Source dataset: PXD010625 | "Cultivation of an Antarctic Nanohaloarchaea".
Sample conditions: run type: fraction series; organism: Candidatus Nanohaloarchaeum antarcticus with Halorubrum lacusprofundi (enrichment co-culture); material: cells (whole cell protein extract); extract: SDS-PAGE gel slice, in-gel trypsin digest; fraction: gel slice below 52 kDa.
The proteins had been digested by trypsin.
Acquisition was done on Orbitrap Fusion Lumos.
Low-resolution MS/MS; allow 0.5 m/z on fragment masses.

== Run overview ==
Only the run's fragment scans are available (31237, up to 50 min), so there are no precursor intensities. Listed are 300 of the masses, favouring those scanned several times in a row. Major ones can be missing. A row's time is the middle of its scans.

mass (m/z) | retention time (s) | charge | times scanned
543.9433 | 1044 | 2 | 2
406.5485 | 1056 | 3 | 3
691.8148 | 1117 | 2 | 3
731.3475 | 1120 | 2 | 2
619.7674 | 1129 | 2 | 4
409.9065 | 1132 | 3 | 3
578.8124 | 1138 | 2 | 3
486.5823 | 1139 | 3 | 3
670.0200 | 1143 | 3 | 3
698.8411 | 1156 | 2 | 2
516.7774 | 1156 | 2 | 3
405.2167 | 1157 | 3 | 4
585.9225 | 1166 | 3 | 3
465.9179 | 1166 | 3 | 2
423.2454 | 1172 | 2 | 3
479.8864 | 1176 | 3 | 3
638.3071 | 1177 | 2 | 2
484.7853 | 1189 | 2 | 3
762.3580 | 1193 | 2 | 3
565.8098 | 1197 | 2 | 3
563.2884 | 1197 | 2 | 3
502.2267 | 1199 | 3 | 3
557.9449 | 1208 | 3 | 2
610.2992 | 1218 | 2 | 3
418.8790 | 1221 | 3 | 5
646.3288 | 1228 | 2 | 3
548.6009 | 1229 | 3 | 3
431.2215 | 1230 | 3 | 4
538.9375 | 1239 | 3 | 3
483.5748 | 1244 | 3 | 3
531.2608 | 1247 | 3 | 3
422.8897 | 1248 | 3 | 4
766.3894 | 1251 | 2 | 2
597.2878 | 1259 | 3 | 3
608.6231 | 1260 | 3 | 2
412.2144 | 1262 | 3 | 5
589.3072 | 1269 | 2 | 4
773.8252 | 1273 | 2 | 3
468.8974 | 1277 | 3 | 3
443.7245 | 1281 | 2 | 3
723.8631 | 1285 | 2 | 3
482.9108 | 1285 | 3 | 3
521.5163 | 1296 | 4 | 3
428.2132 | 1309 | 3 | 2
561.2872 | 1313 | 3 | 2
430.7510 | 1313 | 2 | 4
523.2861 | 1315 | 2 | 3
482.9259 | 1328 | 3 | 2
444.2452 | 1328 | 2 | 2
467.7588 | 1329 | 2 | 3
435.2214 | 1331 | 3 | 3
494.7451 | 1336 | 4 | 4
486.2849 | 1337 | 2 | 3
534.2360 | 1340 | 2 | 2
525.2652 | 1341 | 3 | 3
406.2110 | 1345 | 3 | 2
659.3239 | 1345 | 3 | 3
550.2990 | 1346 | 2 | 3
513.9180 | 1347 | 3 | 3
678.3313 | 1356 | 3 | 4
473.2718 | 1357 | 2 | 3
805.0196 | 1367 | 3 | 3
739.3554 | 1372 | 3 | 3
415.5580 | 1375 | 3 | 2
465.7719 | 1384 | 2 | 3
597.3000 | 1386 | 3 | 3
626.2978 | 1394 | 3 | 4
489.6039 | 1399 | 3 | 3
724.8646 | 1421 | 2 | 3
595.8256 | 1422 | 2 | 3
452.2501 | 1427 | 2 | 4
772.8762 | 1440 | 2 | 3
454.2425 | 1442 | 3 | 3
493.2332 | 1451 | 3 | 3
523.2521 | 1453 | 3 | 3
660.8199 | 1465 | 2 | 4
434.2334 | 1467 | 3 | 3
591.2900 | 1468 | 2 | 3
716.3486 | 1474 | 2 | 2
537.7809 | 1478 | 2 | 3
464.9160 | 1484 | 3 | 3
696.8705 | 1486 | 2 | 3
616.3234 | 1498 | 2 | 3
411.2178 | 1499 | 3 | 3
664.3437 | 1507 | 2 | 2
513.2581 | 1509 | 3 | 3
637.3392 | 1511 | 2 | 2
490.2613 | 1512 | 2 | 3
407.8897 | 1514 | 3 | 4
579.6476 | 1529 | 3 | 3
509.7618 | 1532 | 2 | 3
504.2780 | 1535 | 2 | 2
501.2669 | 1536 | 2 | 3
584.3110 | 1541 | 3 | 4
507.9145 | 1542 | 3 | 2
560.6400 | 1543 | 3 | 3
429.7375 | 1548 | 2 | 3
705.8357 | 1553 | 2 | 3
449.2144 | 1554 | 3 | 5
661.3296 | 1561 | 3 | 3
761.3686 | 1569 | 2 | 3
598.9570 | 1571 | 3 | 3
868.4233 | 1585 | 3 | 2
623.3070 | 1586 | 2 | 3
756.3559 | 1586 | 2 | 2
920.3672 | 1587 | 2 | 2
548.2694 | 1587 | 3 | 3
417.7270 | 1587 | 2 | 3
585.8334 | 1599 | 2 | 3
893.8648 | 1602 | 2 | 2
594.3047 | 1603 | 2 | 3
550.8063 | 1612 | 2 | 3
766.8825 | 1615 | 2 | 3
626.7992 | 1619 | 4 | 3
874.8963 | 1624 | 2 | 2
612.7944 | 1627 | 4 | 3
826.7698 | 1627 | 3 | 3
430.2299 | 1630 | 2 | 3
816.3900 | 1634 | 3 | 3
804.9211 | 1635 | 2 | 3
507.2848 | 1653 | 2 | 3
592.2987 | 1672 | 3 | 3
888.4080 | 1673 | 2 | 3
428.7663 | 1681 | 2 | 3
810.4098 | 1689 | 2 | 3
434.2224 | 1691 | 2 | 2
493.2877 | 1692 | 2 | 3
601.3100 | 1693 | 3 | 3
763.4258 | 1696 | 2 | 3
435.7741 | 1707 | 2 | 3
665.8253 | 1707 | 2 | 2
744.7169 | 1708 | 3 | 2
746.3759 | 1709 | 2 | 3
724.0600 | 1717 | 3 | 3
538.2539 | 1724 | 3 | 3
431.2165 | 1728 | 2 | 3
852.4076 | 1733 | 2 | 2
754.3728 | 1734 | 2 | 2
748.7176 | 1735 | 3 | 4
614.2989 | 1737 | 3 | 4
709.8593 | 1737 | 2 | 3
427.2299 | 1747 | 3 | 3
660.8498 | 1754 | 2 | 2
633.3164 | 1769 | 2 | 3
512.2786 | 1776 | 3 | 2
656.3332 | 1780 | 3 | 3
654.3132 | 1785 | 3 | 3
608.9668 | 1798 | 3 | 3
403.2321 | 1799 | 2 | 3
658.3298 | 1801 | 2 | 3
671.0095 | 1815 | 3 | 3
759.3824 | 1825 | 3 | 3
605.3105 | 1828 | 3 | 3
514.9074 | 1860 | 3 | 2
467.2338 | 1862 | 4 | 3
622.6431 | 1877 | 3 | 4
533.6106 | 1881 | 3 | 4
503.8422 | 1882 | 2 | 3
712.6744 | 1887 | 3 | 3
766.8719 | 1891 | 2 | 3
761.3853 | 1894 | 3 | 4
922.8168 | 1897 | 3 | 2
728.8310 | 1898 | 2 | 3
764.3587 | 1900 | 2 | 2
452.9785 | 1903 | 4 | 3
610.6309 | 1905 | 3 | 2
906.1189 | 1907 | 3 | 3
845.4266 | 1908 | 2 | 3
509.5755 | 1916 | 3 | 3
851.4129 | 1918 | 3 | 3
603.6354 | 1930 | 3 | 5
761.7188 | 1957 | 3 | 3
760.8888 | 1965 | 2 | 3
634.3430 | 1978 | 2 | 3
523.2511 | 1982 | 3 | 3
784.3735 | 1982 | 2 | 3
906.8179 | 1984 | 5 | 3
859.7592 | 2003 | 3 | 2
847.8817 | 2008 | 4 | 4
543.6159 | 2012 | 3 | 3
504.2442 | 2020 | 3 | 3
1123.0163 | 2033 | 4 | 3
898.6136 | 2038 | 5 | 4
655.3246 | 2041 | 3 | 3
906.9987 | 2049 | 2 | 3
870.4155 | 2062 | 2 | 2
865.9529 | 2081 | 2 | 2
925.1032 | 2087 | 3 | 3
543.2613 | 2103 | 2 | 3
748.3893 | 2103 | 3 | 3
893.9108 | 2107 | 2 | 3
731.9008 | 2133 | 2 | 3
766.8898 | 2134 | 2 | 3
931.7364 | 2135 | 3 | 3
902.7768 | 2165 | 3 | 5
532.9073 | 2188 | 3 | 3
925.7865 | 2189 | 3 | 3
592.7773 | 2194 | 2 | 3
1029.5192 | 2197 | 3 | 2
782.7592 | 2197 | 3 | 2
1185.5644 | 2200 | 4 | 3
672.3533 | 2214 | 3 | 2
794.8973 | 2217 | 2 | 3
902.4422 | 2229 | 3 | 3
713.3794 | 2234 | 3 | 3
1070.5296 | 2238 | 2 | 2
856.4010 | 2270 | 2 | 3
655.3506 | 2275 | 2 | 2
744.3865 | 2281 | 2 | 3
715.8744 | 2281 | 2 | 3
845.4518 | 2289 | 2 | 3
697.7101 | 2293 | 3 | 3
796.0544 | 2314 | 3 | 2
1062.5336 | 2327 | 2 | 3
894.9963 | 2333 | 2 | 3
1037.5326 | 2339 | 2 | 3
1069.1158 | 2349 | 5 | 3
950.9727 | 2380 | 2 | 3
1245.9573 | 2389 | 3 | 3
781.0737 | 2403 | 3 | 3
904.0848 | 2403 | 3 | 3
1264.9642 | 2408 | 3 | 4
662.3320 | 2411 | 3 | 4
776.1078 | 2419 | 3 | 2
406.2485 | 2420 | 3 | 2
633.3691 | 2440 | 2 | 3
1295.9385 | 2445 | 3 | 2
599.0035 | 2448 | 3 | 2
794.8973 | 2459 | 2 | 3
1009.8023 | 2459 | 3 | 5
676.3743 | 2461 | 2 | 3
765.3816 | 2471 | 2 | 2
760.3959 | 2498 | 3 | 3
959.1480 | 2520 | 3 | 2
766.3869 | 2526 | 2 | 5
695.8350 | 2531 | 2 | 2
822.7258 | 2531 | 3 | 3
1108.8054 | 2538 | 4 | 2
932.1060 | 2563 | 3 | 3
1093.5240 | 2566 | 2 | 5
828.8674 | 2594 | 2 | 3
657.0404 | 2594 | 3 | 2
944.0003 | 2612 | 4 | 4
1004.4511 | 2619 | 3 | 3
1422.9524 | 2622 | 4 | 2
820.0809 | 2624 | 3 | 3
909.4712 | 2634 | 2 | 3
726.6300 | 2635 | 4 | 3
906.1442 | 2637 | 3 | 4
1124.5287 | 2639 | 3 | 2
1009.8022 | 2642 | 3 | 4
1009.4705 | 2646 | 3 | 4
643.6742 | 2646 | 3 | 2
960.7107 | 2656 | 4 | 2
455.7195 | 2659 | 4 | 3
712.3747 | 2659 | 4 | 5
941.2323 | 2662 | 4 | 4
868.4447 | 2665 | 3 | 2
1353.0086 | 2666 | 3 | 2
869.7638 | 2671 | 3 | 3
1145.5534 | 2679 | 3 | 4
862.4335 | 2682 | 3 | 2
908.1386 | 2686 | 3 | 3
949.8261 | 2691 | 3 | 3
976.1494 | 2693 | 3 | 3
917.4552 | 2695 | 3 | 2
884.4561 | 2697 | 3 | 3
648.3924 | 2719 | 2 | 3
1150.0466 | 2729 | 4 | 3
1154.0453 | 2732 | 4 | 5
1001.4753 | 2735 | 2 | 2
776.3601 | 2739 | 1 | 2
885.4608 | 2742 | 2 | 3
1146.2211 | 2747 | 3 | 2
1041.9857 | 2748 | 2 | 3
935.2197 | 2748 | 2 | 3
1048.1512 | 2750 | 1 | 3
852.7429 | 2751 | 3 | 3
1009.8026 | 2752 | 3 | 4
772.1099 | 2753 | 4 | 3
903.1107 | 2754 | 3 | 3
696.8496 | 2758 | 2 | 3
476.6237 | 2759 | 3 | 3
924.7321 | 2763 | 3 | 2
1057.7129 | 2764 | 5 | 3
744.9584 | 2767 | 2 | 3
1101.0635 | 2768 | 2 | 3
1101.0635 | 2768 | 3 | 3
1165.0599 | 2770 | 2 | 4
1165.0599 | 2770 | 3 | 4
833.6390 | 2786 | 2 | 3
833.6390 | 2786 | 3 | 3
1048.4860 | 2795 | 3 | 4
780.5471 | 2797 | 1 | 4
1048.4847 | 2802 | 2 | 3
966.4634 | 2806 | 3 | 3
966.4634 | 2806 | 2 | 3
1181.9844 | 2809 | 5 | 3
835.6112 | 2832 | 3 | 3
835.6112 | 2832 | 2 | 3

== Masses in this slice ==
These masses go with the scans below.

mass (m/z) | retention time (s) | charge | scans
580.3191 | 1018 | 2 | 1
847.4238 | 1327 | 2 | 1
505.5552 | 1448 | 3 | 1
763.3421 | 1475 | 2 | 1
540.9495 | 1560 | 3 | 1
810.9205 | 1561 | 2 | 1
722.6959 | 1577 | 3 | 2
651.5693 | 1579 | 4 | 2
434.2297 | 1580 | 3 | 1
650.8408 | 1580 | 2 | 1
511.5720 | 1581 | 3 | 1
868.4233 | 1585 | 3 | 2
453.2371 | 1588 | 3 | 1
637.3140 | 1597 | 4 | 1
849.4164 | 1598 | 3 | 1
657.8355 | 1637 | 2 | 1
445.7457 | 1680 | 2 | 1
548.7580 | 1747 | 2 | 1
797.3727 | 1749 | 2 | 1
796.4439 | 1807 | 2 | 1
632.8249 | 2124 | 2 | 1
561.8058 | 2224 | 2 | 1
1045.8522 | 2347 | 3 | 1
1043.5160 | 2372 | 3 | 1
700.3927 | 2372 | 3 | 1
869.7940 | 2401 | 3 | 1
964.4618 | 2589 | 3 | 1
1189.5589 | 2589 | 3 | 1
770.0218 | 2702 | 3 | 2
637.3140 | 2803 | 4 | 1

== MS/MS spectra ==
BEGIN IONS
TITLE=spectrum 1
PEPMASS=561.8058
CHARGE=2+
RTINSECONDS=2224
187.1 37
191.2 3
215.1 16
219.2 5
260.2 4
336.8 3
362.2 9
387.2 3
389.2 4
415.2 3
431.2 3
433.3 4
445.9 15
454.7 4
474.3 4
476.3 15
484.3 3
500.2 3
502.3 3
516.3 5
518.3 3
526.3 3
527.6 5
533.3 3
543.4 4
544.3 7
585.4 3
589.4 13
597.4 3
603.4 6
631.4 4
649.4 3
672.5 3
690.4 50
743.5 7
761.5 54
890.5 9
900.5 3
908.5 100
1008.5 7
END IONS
Top hit: DVFATISELK
Estimated probability: 99%
Peak annotations:
187.1 a2
215.1 b2
260.2 y2
362.2 b3
389.2 y3
415.2 b4-H2O
433.3 b4
445.9 y8-H2O++
454.7 y8++
476.3 y4
516.3 b5-H2O
589.4 y5
672.5 y6-H2O
690.4 y6
743.5 y7-H2O
761.5 y7
890.5 y8-H2O
908.5 y8

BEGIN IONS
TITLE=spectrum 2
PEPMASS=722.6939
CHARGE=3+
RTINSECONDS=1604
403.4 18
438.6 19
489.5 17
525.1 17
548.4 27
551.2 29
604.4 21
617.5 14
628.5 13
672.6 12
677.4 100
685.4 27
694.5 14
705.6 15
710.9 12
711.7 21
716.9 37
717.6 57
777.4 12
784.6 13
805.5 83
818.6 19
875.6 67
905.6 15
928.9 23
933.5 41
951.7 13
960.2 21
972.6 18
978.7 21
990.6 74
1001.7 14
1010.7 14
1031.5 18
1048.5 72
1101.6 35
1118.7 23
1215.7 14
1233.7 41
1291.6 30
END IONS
Top hit: YRDLEQQDQDGTLDKLTK
Estimated probability: 99%
Peak annotations:
403.4 b6++
438.6 y8++
489.5 y4
525.1 b8++
548.4 b4
604.4 y5
617.5 y11++
672.6 y12-H2O++
677.4 b5
716.9 prec-H2O+++
717.6 y6
777.4 a6
805.5 b6
818.6 y7
875.6 y8
905.6 a7
933.5 b7
960.2 b16++
972.6 y9-H2O
990.6 y9
1001.7 b17-H2O++
1010.7 b17++
1031.5 b8-NH3
1048.5 b8
1118.7 y10
1215.7 y11-H2O
1233.7 y11
1291.6 b10

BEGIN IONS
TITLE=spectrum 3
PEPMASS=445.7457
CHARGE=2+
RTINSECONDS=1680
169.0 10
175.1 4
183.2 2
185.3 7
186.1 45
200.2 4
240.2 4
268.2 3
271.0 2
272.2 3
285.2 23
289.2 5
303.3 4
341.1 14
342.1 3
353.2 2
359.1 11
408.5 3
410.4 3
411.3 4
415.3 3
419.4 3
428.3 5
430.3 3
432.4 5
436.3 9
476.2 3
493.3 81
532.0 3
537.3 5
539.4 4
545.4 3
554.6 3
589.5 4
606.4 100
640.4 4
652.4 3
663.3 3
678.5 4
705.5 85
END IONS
Top hit: GQVIGFGGR
Estimated probability: 99%
Peak annotations:
169.0 b2-NH3
175.1 y1
186.1 b2
268.2 b3-NH3
272.2 y3-NH3
285.2 b3
289.2 y3
353.2 y7++
436.3 y4
476.2 y5-NH3
493.3 y5
606.4 y6
705.5 y7

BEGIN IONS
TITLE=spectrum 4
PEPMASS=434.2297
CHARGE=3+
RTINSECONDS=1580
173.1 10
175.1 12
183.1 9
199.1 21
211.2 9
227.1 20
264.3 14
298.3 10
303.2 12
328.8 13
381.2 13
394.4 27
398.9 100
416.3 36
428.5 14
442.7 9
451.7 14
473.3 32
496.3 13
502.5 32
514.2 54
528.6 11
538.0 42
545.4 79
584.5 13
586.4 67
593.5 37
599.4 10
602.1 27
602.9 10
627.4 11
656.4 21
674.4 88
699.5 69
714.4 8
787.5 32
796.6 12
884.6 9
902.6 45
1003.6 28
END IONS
Top hit: PEATDLEELKR
Estimated probability: 99%
Peak annotations:
175.1 y1
199.1 a2
227.1 b2
298.3 b3
303.2 y2
328.8 y5-H2O++
381.2 b4-H2O
394.4 y6++
416.3 y3
428.5 prec-H2O+++
451.7 y7++
502.5 y8++
514.2 b5
538.0 y9++
545.4 y4
593.5 y10-H2O++
602.1 y10++
627.4 b6
656.4 y5-H2O
674.4 y5
787.5 y6
884.6 y7-H2O
902.6 y7
1003.6 y8

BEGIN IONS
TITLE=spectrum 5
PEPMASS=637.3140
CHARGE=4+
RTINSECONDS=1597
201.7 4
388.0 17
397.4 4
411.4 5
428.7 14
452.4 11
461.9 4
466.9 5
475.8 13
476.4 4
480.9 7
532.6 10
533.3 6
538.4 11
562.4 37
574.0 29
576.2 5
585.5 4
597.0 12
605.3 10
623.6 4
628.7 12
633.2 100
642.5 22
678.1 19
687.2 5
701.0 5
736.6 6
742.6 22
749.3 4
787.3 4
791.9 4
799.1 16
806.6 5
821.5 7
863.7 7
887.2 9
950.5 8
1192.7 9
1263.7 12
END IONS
Top hit: EGDLRLHELEAHADADTAAEARR
Estimated probability: 99%
Peak annotations:
201.7 y3++
388.0 y7++
397.4 b4-H2O
411.4 b7++
428.7 y12+++
452.4 y13+++
475.8 b8++
480.9 y9++
532.6 b9++
533.3 y15+++
538.4 y10++
574.0 y11++
576.2 y16+++
597.0 b10++
623.6 b11-H2O++
633.2 prec-H2O++++
642.5 y12++
678.1 y13++
701.0 b12++
736.6 b13++
742.6 y14++
749.3 y20+++
799.1 y15++
806.6 y22+++
821.5 b7
863.7 y16++
887.2 b16++
950.5 b8
1192.7 b10
1263.7 b11

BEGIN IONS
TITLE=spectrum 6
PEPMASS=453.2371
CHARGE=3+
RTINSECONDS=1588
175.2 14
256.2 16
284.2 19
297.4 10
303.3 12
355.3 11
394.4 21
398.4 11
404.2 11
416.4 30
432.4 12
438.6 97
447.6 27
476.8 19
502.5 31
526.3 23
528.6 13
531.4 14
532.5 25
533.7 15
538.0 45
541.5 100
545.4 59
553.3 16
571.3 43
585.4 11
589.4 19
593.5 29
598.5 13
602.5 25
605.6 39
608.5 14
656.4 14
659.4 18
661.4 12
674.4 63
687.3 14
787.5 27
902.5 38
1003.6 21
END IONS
Compared with scan 4, the neutral mass is about 57.02 Da heavier. The peaks in common include scan 4's y5, y6, y6++, y7, y8, y8++, y9++ and y10++. Shifted by that mass: scan 4's b2 to 284.2, b3 to 355.3, b5 to 571.3.
Top hit: [Carbamidomethyl]-PEATDLEELKR
Estimated probability: 80%
Competing matches: PE[Carbamidomethyl]ATDLEELKR (10%)
Same sequence; the site is what is uncertain.
Peak annotations for the leading candidate:
175.2 y1
256.2 a2
284.2 b2
303.3 y2
355.3 b3
394.4 y6++
398.4 b7-H2O++ or y3-H2O
416.4 y3
447.6 prec-H2O+++
502.5 y8++
538.0 y9++
545.4 y4
553.3 b5-H2O
571.3 b5
593.5 y10-H2O++
602.5 y10++
656.4 y5-H2O or a6
674.4 y5
787.5 y6
902.5 y7
1003.6 y8

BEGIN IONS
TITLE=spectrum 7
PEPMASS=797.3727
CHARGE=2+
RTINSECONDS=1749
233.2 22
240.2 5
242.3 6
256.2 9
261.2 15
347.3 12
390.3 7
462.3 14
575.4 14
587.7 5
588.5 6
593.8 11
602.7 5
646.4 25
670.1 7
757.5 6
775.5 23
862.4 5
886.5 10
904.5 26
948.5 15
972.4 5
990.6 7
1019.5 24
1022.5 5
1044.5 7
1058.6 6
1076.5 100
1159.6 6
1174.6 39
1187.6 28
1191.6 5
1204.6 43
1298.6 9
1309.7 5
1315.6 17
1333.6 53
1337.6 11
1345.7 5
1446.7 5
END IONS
Top hit: FLEQGDEEALDTAR
Estimated probability: 99%
Peak annotations:
233.2 a2
261.2 b2
347.3 y3
390.3 b3
462.3 y4
575.4 y5 or b5
593.8 y11-H2O++
646.4 y6
757.5 y7-H2O
775.5 y7
886.5 y8-H2O
904.5 y8
948.5 b8
1019.5 y9 or b9
1058.6 y10-H2O
1076.5 y10
1187.6 y11-NH3
1204.6 y11
1315.6 y12-H2O
1333.6 y12
1446.7 y13

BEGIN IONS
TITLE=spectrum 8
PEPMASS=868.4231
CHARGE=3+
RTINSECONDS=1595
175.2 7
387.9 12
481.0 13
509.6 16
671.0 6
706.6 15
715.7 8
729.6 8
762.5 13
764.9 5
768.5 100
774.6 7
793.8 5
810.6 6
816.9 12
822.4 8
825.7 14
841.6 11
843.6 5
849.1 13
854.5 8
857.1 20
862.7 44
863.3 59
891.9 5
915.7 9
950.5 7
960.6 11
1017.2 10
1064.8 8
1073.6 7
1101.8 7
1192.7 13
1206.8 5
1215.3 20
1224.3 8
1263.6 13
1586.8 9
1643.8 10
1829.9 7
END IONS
Against scan 5, the neutral mass is about 57.02 Da heavier. The peaks in common include scan 5's b8, b10, b11 and y7++. Shifted by that mass, divided by the ion's charge: scan 5's b12++ to 729.6, b13++ to 764.9, b16++ to 915.7, y12++ to 671.0, y13++ to 706.6.
Top hit: EGDLRLHELEAH[Carbamidomethyl]ADADTAAEARR
Estimated probability: 80%
Competing matches: EGDLRLHELEAHAD[Carbamidomethyl]ADTAAEARR (5%)
Same sequence; the site is what is uncertain.
Peak annotations for the leading candidate:
175.2 y1
387.9 y7++
671.0 y12++
706.6 y13++
729.6 b12++
764.9 b13++
768.5 y20+++
774.6 y7
810.6 b22+++
822.4 b14++
825.7 y22+++
849.1 b15-H2O++
862.7 prec-H2O+++
891.9 y16++
915.7 b16++
950.5 b8
960.6 y9 or y17++
1017.2 y18++
1101.8 b20++
1192.7 b10
1215.3 b22++
1263.6 b11
1643.8 b14
1829.9 b16

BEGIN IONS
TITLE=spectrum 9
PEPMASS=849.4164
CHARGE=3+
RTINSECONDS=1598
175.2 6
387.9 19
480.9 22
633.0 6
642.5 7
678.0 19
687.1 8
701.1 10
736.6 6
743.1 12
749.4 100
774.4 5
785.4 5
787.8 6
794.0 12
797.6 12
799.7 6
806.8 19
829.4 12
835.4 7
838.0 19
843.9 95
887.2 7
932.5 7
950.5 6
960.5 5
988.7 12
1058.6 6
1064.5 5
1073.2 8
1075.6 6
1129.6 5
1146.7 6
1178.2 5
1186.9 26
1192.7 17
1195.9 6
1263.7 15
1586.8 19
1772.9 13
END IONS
The same neutral mass as scan 5, in a different charge state and at about the same time. Shared peaks include that scan's b13++, b16++, y7++, y9++, y12++, y13++, y20+++ and y22+++.
Top hit: EGDLRLHELEAHADADTAAEARR
Estimated probability: 99%
Peak annotations:
175.2 y1
387.9 y7++
480.9 y9++
642.5 y12++
678.0 y13++
701.1 b12++
736.6 b13++
749.4 y20+++
774.4 y7
787.8 y21+++
794.0 b14++
806.8 y22+++
829.4 b15++
843.9 prec-H2O+++
887.2 b16++
950.5 b8
960.5 y9
988.7 y18++
1058.6 y10-NH3
1073.2 b20++
1075.6 y10
1129.6 y11-NH3
1146.7 y11
1186.9 b22++
1192.7 b10
1263.7 b11
1586.8 b14
1772.9 b16

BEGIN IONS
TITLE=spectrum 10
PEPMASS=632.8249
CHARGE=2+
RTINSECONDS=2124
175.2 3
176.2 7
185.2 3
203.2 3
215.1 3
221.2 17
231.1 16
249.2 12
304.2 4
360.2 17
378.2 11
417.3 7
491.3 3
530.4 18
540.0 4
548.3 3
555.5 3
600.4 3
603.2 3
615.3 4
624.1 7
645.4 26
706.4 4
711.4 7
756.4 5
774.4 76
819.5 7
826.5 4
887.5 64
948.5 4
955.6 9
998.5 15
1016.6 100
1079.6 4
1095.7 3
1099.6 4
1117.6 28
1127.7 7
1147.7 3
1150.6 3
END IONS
Top hit: FTEIEDLIER
Estimated probability: 99%
Peak annotations:
175.2 y1
221.2 a2
231.1 b2-H2O
249.2 b2
304.2 y2
360.2 b3-H2O
378.2 b3
417.3 y3
491.3 b4
530.4 y4
624.1 prec-H2O++
645.4 y5
756.4 y6-H2O
774.4 y6
887.5 y7
998.5 y8-H2O
1016.6 y8
1099.6 y9-H2O
1117.6 y9

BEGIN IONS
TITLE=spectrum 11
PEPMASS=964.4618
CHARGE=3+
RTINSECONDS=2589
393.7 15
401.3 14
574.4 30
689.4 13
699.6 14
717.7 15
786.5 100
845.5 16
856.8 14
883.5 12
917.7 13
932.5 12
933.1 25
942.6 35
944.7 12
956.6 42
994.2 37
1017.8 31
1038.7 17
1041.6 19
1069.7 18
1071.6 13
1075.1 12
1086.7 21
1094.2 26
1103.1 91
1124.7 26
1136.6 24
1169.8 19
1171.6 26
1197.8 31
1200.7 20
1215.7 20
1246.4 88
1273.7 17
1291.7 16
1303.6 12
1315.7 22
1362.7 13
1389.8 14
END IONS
Top hit: LGDDPFGDFLRETLDEEGVPDALSQR
Estimated probability: 90%
Peak annotations:
393.7 y7++
401.3 b4
574.4 y5
689.4 y6
786.5 y7
942.6 y9
1071.6 y10
1086.7 y19-H2O++
1197.8 y21++
1200.7 y11
1215.7 b11-H2O
1246.4 y22++
1303.6 y23++
1315.7 y12
1362.7 b12
1389.8 y25++

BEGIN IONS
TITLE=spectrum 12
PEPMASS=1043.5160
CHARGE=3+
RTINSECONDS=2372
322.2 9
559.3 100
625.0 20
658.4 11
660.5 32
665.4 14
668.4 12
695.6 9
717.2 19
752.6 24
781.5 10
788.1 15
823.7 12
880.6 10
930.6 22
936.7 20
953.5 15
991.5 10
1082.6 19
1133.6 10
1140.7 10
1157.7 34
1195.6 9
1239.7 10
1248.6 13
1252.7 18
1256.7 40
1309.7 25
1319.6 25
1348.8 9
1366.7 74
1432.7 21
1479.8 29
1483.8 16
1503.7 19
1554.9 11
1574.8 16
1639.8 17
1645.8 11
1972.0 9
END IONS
Top hit: DSHPDLPGGDAADALAAANIVLNGNTVPGETR
Estimated probability: 90%
Peak annotations:
322.2 b3-H2O
559.3 y5
625.0 b13++
658.4 y6
660.5 b14++
665.4 b6
717.2 b15++
752.6 b16++
788.1 b17++
823.7 b18++
880.6 b19++
930.6 y9
936.7 b20++
991.5 b10
1133.6 b12
1140.7 y11-NH3
1157.7 y11
1239.7 y12-NH3
1248.6 b13
1256.7 y12
1319.6 b14
1432.7 b15
1483.8 y14
1503.7 b16
1554.9 y15
1574.8 b17
1645.8 b18
1972.0 b21

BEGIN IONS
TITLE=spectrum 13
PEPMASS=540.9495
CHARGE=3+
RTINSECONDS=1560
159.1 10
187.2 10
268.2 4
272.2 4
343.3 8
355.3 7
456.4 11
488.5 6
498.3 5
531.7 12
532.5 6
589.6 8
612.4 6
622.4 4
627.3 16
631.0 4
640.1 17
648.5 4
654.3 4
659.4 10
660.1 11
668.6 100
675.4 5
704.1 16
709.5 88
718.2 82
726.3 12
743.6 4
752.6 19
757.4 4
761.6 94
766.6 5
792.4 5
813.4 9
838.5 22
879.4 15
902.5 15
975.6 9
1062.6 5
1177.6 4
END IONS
Top hit: VSVGTDSHEPGVIAPR
Estimated probability: 99%
Peak annotations:
159.1 a2
187.2 b2
268.2 b3-H2O
272.2 y2
456.4 y4
488.5 y9++
531.7 y10++
589.6 y11++
612.4 y6
640.1 y12++ or b13++
659.4 y13-H2O++
668.6 y13++
675.4 b14++
709.5 y7
718.2 y14++
752.6 y15-H2O++
761.6 y15++
838.5 y8
975.6 y9
1062.6 y10
1177.6 y11

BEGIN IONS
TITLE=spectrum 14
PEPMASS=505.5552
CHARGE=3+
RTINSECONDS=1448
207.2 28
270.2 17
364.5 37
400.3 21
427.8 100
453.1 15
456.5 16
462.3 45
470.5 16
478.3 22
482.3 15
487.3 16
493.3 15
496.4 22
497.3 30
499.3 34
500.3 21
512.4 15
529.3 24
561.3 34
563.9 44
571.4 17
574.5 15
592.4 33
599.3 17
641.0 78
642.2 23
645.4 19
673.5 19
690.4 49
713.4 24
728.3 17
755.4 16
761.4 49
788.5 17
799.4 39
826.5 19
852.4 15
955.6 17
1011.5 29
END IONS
Top hit: SFPGDPDAESHEAR
Estimated probability: 99%
Peak annotations:
207.2 a2
400.3 y7++
427.8 y12+++
493.3 b10-H2O++
512.4 y4
563.9 y10++
592.4 y11++
599.3 y5
641.0 y12++
728.3 y6
799.4 y7
1011.5 y9

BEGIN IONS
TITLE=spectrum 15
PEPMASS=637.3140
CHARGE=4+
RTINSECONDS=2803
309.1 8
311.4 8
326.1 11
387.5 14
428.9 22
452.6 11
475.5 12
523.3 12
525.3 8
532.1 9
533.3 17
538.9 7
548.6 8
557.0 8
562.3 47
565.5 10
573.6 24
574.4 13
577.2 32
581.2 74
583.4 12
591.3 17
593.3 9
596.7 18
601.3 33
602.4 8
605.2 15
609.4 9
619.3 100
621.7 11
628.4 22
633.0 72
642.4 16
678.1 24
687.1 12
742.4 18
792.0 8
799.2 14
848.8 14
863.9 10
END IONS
Same precursor as scan 5, but 20 min later. Recurring here: scan 5's b10++, y12++, y12+++, y13++, y14++, y15++ and y15+++.
Top hit: EGDLRLHELEAHADADTAAEARR
Estimated probability: 90%
Peak annotations:
428.9 y12+++
533.3 y15+++
596.7 b10++
642.4 y12++
678.1 y13++
742.4 y14++
799.2 y15++

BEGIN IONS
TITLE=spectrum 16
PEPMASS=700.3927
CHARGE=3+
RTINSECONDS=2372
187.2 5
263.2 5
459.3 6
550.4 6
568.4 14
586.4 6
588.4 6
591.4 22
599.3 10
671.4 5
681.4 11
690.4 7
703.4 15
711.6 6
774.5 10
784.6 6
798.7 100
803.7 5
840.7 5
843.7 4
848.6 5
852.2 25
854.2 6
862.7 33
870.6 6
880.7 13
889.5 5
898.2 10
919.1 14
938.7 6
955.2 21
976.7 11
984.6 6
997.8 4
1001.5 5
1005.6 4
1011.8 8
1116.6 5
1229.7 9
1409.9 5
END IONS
Top hit: FDIQPLRPIESLVPYGVR
Estimated probability: 90%
Peak annotations:
263.2 b2
591.4 y5
690.4 y6
798.7 y14++
862.7 y15++
870.6 b7
919.1 y16++
976.7 y17++
1001.5 y9-H2O
1229.7 y11
1409.9 b12

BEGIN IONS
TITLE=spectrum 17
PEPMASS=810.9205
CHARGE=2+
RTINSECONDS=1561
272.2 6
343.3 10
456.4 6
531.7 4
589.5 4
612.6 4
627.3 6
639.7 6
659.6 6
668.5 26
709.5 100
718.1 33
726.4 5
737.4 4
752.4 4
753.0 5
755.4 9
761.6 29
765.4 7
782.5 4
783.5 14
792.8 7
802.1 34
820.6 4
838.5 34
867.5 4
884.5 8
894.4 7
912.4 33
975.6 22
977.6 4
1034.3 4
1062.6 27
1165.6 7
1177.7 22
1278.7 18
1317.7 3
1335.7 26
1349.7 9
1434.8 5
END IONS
The same neutral mass as scan 13, in a different charge state and at about the same time. Shared peaks include scan 13's y9, y10, y10++, y11, y11++, y13++, y14++ and y15++.
Top hit: VSVGTDSHEPGVIAPR
Estimated probability: 99%
Peak annotations:
272.2 y2
343.3 y3 or b4
456.4 y4
531.7 y10++
589.5 y11++
612.6 y6
659.6 y13-H2O++
668.5 y13++
709.5 y7
718.1 y14++
755.4 a8
761.6 y15++
765.4 b8-H2O
783.5 b8
802.1 prec-H2O++
820.6 y8-H2O
838.5 y8
884.5 a9
894.4 b9-H2O
912.4 b9
975.6 y9
1062.6 y10
1165.6 b12
1177.7 y11
1278.7 y12 or b13
1317.7 y13-H2O
1335.7 y13
1349.7 b14
1434.8 y14

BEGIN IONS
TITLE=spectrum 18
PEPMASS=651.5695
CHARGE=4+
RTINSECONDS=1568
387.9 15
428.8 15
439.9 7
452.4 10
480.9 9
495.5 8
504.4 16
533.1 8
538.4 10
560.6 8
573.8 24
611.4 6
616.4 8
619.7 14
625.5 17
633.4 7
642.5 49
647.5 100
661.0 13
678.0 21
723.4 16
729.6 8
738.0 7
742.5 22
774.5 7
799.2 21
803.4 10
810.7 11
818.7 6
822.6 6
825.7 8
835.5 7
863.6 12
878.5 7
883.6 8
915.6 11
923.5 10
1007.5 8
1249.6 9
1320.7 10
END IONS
Top hit: [Carbamidomethyl]-EGDLRLHELEAHADADTAAEARR
Estimated probability: 20%
Competing matches: EGD[Carbamidomethyl]LRLHELEAHADADTAAEARR (5%); EGDLRLH[Carbamidomethyl]ELEAHADADTAAEARR (5%)
Same sequence; the site is what is uncertain.
Peak annotations for the leading candidate:
387.9 y7++
428.8 y12+++
439.9 b7++
452.4 y13+++
495.5 y14+++ or b8-H2O++
504.4 b8++
533.1 y15+++
538.4 y10++
573.8 y11++
611.4 b5-NH3
625.5 b10++
633.4 y12-H2O++
642.5 y12++
647.5 prec-H2O++++
661.0 b11++
678.0 y13++
723.4 b6-H2O
729.6 b12++
742.5 y14++
774.5 y7
799.2 y15++
810.7 b22+++
822.6 b14++
863.6 y16++
878.5 b7
915.6 b16++
1007.5 b8
1249.6 b10
1320.7 b11

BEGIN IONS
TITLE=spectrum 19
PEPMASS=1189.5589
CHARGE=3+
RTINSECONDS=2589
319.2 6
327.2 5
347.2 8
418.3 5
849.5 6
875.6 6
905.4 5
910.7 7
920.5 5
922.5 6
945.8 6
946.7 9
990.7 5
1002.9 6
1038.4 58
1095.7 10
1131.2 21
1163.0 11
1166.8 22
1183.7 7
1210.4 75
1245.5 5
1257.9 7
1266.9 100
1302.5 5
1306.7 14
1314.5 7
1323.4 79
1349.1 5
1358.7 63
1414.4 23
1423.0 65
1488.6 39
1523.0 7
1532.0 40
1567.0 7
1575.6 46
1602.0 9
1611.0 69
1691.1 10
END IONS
Top hit: WC[Carbamidomethyl]ASSMQAIISAADAIAAGNRDC[Carbamidomethyl]IIAGGVENMSR
Estimated probability: 99%
Peak annotations:
319.2 a2
347.2 b2
418.3 b3
849.5 y8
905.4 b8-NH3
910.7 y17++
920.5 y9
922.5 b8
945.8 y18++
1002.9 y19++
1038.4 y20++
1095.7 y21++
1131.2 y22++ or b22++
1166.8 y23++
1183.7 prec-H2O+++
1210.4 y24++
1257.9 y25-H2O++
1266.9 y25++
1306.7 y12 or b12
1323.4 y26++
1358.7 y27++
1423.0 y28++
1488.6 y29++
1523.0 y30-H2O++
1532.0 y30++
1575.6 y31++
1602.0 y32-H2O++
1611.0 y32++
1691.1 y33++

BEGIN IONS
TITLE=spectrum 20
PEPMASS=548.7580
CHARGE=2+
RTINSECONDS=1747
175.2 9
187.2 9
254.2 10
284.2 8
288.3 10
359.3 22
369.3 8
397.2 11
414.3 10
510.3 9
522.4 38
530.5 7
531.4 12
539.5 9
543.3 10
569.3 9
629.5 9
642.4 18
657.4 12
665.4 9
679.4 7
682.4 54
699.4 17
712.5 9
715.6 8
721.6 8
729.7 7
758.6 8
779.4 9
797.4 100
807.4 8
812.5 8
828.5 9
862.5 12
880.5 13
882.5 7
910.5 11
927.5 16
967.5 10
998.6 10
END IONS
Top hit: EGIDC[Carbamidomethyl]YALR
Estimated probability: 99%
Peak annotations:
175.2 y1
187.2 b2
288.3 y2
359.3 y3
397.2 b4-H2O
522.4 y4
665.4 y5-NH3
682.4 y5
779.4 y6-H2O
797.4 y6
910.5 y7
967.5 y8

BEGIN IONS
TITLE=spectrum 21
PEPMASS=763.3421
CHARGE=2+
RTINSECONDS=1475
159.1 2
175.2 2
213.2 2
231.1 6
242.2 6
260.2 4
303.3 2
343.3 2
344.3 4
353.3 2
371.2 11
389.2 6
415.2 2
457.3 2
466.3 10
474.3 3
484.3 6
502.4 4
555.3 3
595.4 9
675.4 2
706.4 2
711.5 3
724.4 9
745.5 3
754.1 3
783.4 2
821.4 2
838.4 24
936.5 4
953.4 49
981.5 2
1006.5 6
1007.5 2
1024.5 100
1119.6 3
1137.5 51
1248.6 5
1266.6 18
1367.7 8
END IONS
Top hit: SATELADNEEYQR
Estimated probability: 99%
Peak annotations:
159.1 b2
175.2 y1
242.2 b3-H2O
260.2 b3
303.3 y2
371.2 b4-H2O
389.2 b4
466.3 y3
474.3 a5
484.3 b5-H2O
502.4 b5
555.3 b6-H2O
595.4 y4
675.4 y11-H2O++
706.4 y5-H2O
724.4 y5
821.4 y6-NH3
838.4 y6
936.5 y7-NH3
953.4 y7
1006.5 y8-H2O
1024.5 y8
1119.6 y9-H2O
1137.5 y9
1248.6 y10-H2O
1266.6 y10
1367.7 y11

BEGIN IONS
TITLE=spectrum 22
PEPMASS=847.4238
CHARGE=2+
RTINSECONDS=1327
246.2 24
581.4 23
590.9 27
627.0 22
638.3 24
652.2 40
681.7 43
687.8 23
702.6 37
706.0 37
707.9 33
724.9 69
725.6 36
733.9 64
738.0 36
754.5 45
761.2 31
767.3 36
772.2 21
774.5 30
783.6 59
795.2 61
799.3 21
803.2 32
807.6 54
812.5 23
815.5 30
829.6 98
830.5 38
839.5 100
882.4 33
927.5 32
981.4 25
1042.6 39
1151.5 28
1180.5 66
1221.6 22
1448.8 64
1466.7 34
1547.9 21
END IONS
Top hit: KVGGENKVDDAGYDVK
Estimated probability: 99%
Peak annotations:
246.2 y2
581.4 y5
724.9 b14++ or y14-H2O++
733.9 y14++
767.3 y7
774.5 b15++ or y15-H2O++
783.6 y15++
812.5 b8
882.4 y8
927.5 b9
981.4 y9
1042.6 b10
1448.8 b14
1466.7 y14
1547.9 b15

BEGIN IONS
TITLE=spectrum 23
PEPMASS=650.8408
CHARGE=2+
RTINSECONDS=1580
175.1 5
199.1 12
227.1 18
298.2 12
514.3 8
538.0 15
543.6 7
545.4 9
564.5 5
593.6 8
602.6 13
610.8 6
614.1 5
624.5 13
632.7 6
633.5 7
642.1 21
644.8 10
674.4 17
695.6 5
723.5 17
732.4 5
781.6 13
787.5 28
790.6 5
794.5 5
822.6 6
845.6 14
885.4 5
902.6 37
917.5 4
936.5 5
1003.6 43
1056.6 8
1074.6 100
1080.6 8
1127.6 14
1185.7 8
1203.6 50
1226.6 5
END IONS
The same neutral mass as scan 4, in a different charge state and at about the same time. The peaks in common include that scan's y1, y4, y5, y6, y7, y8, y9++ and y10++.
Top hit: PEATDLEELKR
Estimated probability: 99%
Peak annotations:
175.1 y1
199.1 a2
227.1 b2
298.2 b3
514.3 b5
538.0 y9++
545.4 y4
602.6 y10++
642.1 prec-H2O++
674.4 y5
787.5 y6
885.4 b8
902.6 y7
1003.6 y8
1056.6 y9-H2O
1074.6 y9
1185.7 y10-H2O
1203.6 y10

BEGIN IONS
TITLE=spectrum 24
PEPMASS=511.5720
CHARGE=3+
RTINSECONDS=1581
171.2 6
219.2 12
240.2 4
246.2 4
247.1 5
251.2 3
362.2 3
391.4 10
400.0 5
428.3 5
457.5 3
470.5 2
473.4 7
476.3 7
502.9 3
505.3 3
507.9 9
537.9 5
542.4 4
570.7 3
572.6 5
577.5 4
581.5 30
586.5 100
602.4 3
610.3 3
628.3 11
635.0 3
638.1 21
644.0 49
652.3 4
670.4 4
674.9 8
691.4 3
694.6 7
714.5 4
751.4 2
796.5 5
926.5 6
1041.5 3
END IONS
Top hit: DMDPEAIRETEAR
Estimated probability: 95%
Peak annotations:
219.2 a2
246.2 y2
247.1 b2
362.2 b3
391.4 y10+++
476.3 y4
537.9 y9++
586.5 y10++
644.0 y11++

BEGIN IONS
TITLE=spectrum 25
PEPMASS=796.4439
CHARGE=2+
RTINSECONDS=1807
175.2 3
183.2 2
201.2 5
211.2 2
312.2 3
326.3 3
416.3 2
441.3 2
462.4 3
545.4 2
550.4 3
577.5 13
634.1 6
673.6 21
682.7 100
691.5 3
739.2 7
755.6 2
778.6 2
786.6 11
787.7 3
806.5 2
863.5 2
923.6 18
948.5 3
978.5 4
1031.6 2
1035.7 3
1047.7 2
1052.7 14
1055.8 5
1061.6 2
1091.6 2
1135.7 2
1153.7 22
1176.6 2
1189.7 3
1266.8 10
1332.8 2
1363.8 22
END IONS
Top hit: DIPLTEHIQELKR
Estimated probability: 99%
Peak annotations:
175.2 y1
201.2 a2
211.2 b2-H2O
326.3 b3
416.3 y3
462.4 y7++
545.4 y4
577.5 y9++
634.1 y10++
673.6 y5 or y11-H2O++
682.7 y11++
739.2 y12++
786.6 y6
806.5 b7
923.6 y7
1035.7 y8-NH3
1047.7 b9
1052.7 y8
1135.7 y9-H2O
1153.7 y9
1176.6 b10
1266.8 y10
1363.8 y11

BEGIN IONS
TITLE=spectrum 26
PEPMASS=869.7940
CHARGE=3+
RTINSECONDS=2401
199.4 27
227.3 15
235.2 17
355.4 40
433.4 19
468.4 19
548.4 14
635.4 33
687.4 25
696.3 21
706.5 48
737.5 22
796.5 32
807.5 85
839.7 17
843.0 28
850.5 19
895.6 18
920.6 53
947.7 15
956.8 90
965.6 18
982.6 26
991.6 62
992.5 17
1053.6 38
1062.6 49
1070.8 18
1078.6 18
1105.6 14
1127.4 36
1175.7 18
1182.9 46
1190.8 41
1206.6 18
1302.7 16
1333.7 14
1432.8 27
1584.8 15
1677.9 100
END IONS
Top hit: LIQLLDPHPEFEIAALTASDASAGK
Estimated probability: 99%
Peak annotations:
199.4 a2
227.3 b2
355.4 b3
433.4 y5
468.4 b4
548.4 y6
635.4 y7
706.5 y8
807.5 y9
839.7 y17++
920.6 y10
947.7 y19-H2O++
956.8 y19++
991.6 y11
992.5 y11 isotope
1062.6 y12
1070.8 y21++
1127.4 y22++
1175.7 y13
1432.8 b12
1677.9 y17

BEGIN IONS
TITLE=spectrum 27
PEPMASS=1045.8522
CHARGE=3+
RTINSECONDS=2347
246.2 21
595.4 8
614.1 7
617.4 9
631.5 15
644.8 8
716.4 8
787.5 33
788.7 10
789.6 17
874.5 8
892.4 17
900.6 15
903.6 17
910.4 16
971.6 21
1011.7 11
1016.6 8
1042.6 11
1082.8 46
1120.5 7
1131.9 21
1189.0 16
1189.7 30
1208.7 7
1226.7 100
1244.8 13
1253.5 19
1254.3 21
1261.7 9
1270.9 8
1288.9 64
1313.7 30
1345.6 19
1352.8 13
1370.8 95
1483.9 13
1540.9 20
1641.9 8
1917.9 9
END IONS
Top hit: TATGTYEDAPISVTSTGIGSPSAAIAVEELAR
Estimated probability: 90%
Peak annotations:
246.2 y2
595.4 b6
614.1 y12++
617.4 y5
716.4 y6
787.5 y7
788.7 y7 isotope
789.6 b16-H2O++
874.5 b18-H2O++
892.4 b9-H2O
900.6 y8
910.4 b9
971.6 y9
1042.6 y10
1082.8 b23++
1120.5 b11
1189.7 b12-H2O
1208.7 y12-H2O
1226.7 y12
1313.7 y13
1352.8 y27++
1370.8 y14
1483.9 y15
1540.9 y16
1641.9 y17

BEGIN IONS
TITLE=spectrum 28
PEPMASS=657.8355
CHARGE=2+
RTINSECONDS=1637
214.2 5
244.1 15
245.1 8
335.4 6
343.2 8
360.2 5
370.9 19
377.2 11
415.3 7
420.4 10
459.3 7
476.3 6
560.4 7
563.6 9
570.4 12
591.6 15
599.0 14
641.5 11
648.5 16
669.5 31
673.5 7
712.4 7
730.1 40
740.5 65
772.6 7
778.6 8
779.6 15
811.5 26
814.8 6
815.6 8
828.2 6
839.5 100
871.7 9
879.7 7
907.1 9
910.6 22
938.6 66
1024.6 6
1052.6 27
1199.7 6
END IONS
Top hit: RNEVAVAVVNED
Estimated probability: 99%
Peak annotations:
335.4 b6++
360.2 y3-NH3
370.9 b7++
377.2 y3
420.4 b8++
459.3 y4-NH3
476.3 y4
570.4 b5
591.6 b11++
641.5 a6
669.5 b6
712.4 a7
740.5 b7
811.5 a8
839.5 b8
910.6 a9
938.6 b9
1024.6 a10
1052.6 b10

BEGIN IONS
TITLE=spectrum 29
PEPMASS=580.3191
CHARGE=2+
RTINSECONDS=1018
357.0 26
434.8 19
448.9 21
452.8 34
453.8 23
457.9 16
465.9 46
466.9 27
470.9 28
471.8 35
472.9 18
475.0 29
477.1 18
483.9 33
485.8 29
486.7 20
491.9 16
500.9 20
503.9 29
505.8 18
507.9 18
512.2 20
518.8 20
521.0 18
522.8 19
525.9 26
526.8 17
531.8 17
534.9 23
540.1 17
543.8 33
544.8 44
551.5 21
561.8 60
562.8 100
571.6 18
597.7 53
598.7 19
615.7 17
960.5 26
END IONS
Top hit: no confident match

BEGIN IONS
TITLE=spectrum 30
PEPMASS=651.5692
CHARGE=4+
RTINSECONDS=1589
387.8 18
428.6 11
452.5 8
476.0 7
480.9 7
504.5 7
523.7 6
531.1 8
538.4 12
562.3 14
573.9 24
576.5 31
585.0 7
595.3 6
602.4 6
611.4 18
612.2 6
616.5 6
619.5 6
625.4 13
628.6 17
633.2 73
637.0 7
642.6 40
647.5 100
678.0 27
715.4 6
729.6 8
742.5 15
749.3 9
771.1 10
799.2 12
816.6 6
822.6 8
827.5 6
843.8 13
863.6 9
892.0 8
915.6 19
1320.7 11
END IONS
Top hit: [Carbamidomethyl]-EGDLRLHELEAHADADTAAEARR
Estimated probability: 20%
Competing matches: EGDLRLH[Carbamidomethyl]ELEAHADADTAAEARR (15%); EGDLRLHE[Carbamidomethyl]LEAHADADTAAEARR (10%); EGD[Carbamidomethyl]LRLHELEAHADADTAAEARR (10%)
Same sequence; the site is what is uncertain.
Peak annotations for the leading candidate:
387.8 y7++
428.6 y12+++
452.5 y13+++
531.1 y4
538.4 y10++
573.9 y11++
602.4 y5
611.4 b5-NH3
612.2 b5-NH3 isotope
625.4 b10++
633.2 y12-H2O++
642.6 y12++
647.5 prec-H2O++++
678.0 y13++
729.6 b12++
742.5 y14++
749.3 y20+++
799.2 y15++
822.6 b14++
863.6 y16++
915.6 b16++
1320.7 b11

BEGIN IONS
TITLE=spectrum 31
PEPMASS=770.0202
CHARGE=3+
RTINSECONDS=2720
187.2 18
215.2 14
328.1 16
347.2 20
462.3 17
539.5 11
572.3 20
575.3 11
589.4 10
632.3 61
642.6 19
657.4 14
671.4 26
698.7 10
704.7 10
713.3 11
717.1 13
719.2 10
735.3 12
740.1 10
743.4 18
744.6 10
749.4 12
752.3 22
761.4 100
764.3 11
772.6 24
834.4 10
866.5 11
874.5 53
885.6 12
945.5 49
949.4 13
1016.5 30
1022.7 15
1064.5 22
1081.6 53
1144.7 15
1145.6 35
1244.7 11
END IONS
Top hit: DVLEDVYDDVEAAIEGLDGDR
Estimated probability: 99%
Peak annotations:
187.2 a2
215.2 b2
328.1 b3
347.2 y3
462.3 y4
572.3 b5
575.3 y5
632.3 y6
671.4 b6
743.4 y7-H2O
761.4 y7
764.3 prec-H2O+++
834.4 b7
874.5 y8
945.5 y9
949.4 b8
1016.5 y10
1064.5 b9
1145.6 y11
1244.7 y12

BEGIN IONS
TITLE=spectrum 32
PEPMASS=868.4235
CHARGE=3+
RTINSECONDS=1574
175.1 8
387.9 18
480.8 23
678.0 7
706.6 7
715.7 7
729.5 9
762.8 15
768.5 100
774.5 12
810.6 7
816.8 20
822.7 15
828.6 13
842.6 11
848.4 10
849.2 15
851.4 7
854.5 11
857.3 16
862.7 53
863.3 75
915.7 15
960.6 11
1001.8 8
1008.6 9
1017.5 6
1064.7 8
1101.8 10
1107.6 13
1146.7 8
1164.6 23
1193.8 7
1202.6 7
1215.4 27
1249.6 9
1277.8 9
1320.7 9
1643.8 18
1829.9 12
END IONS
Top hit: EGDLRLH[Carbamidomethyl]ELEAHADADTAAEARR
Estimated probability: 20%
Competing matches: EGD[Carbamidomethyl]LRLHELEAHADADTAAEARR (10%); E[Carbamidomethyl]GDLRLHELEAHADADTAAEARR (5%)
Same sequence; the site is what is uncertain.
Peak annotations for the leading candidate:
175.1 y1
387.9 y7++
480.8 y9++ or b12-H2O+++
678.0 y13++
729.5 b12++
768.5 y20+++
774.5 y7
810.6 b22+++
822.7 b14++
849.2 b15-H2O++
854.5 y16-H2O++
862.7 prec-H2O+++
863.3 y16++
915.7 b16++
960.6 y9 or y17++
1001.8 b18++
1101.8 b20++
1146.7 y11
1215.4 b22++
1249.6 b10
1320.7 b11
1643.8 b14
1829.9 b16

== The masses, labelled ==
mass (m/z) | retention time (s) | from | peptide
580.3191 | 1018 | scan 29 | no label
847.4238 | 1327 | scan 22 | KVGGENKVDDAGYDVK
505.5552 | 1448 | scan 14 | SFPGDPDAESHEAR
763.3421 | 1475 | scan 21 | SATELADNEEYQR
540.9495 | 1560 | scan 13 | VSVGTDSHEPGVIAPR
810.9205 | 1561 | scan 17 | VSVGTDSHEPGVIAPR
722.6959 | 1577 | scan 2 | YRDLEQQDQDGTLDKLTK
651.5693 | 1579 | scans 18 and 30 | [Carbamidomethyl]-EGDLRLHELEAHADADTAAEARR (only a guess)
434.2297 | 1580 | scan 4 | PEATDLEELKR
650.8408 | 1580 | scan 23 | PEATDLEELKR
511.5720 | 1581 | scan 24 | DMDPEAIRETEAR
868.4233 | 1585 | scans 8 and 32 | EGDLRLHELEAH[Carbamidomethyl]ADADTAAEARR (site uncertain)
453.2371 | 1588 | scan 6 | [Carbamidomethyl]-PEATDLEELKR (site uncertain)
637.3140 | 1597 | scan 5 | EGDLRLHELEAHADADTAAEARR
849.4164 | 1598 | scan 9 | EGDLRLHELEAHADADTAAEARR
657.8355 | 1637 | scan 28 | RNEVAVAVVNED
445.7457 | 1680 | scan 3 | GQVIGFGGR
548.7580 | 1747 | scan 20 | EGIDC[Carbamidomethyl]YALR
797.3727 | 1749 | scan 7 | FLEQGDEEALDTAR
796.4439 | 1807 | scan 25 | DIPLTEHIQELKR
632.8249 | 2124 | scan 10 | FTEIEDLIER
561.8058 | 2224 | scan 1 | DVFATISELK
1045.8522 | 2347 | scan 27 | TATGTYEDAPISVTSTGIGSPSAAIAVEELAR
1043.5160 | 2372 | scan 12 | DSHPDLPGGDAADALAAANIVLNGNTVPGETR
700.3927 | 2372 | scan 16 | FDIQPLRPIESLVPYGVR
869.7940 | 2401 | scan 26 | LIQLLDPHPEFEIAALTASDASAGK
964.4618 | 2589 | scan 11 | LGDDPFGDFLRETLDEEGVPDALSQR
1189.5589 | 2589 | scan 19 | WC[Carbamidomethyl]ASSMQAIISAADAIAAGNRDC[Carbamidomethyl]IIAGGVENMSR
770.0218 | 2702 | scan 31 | DVLEDVYDDVEAAIEGLDGDR
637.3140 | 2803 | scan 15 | EGDLRLHELEAHADADTAAEARR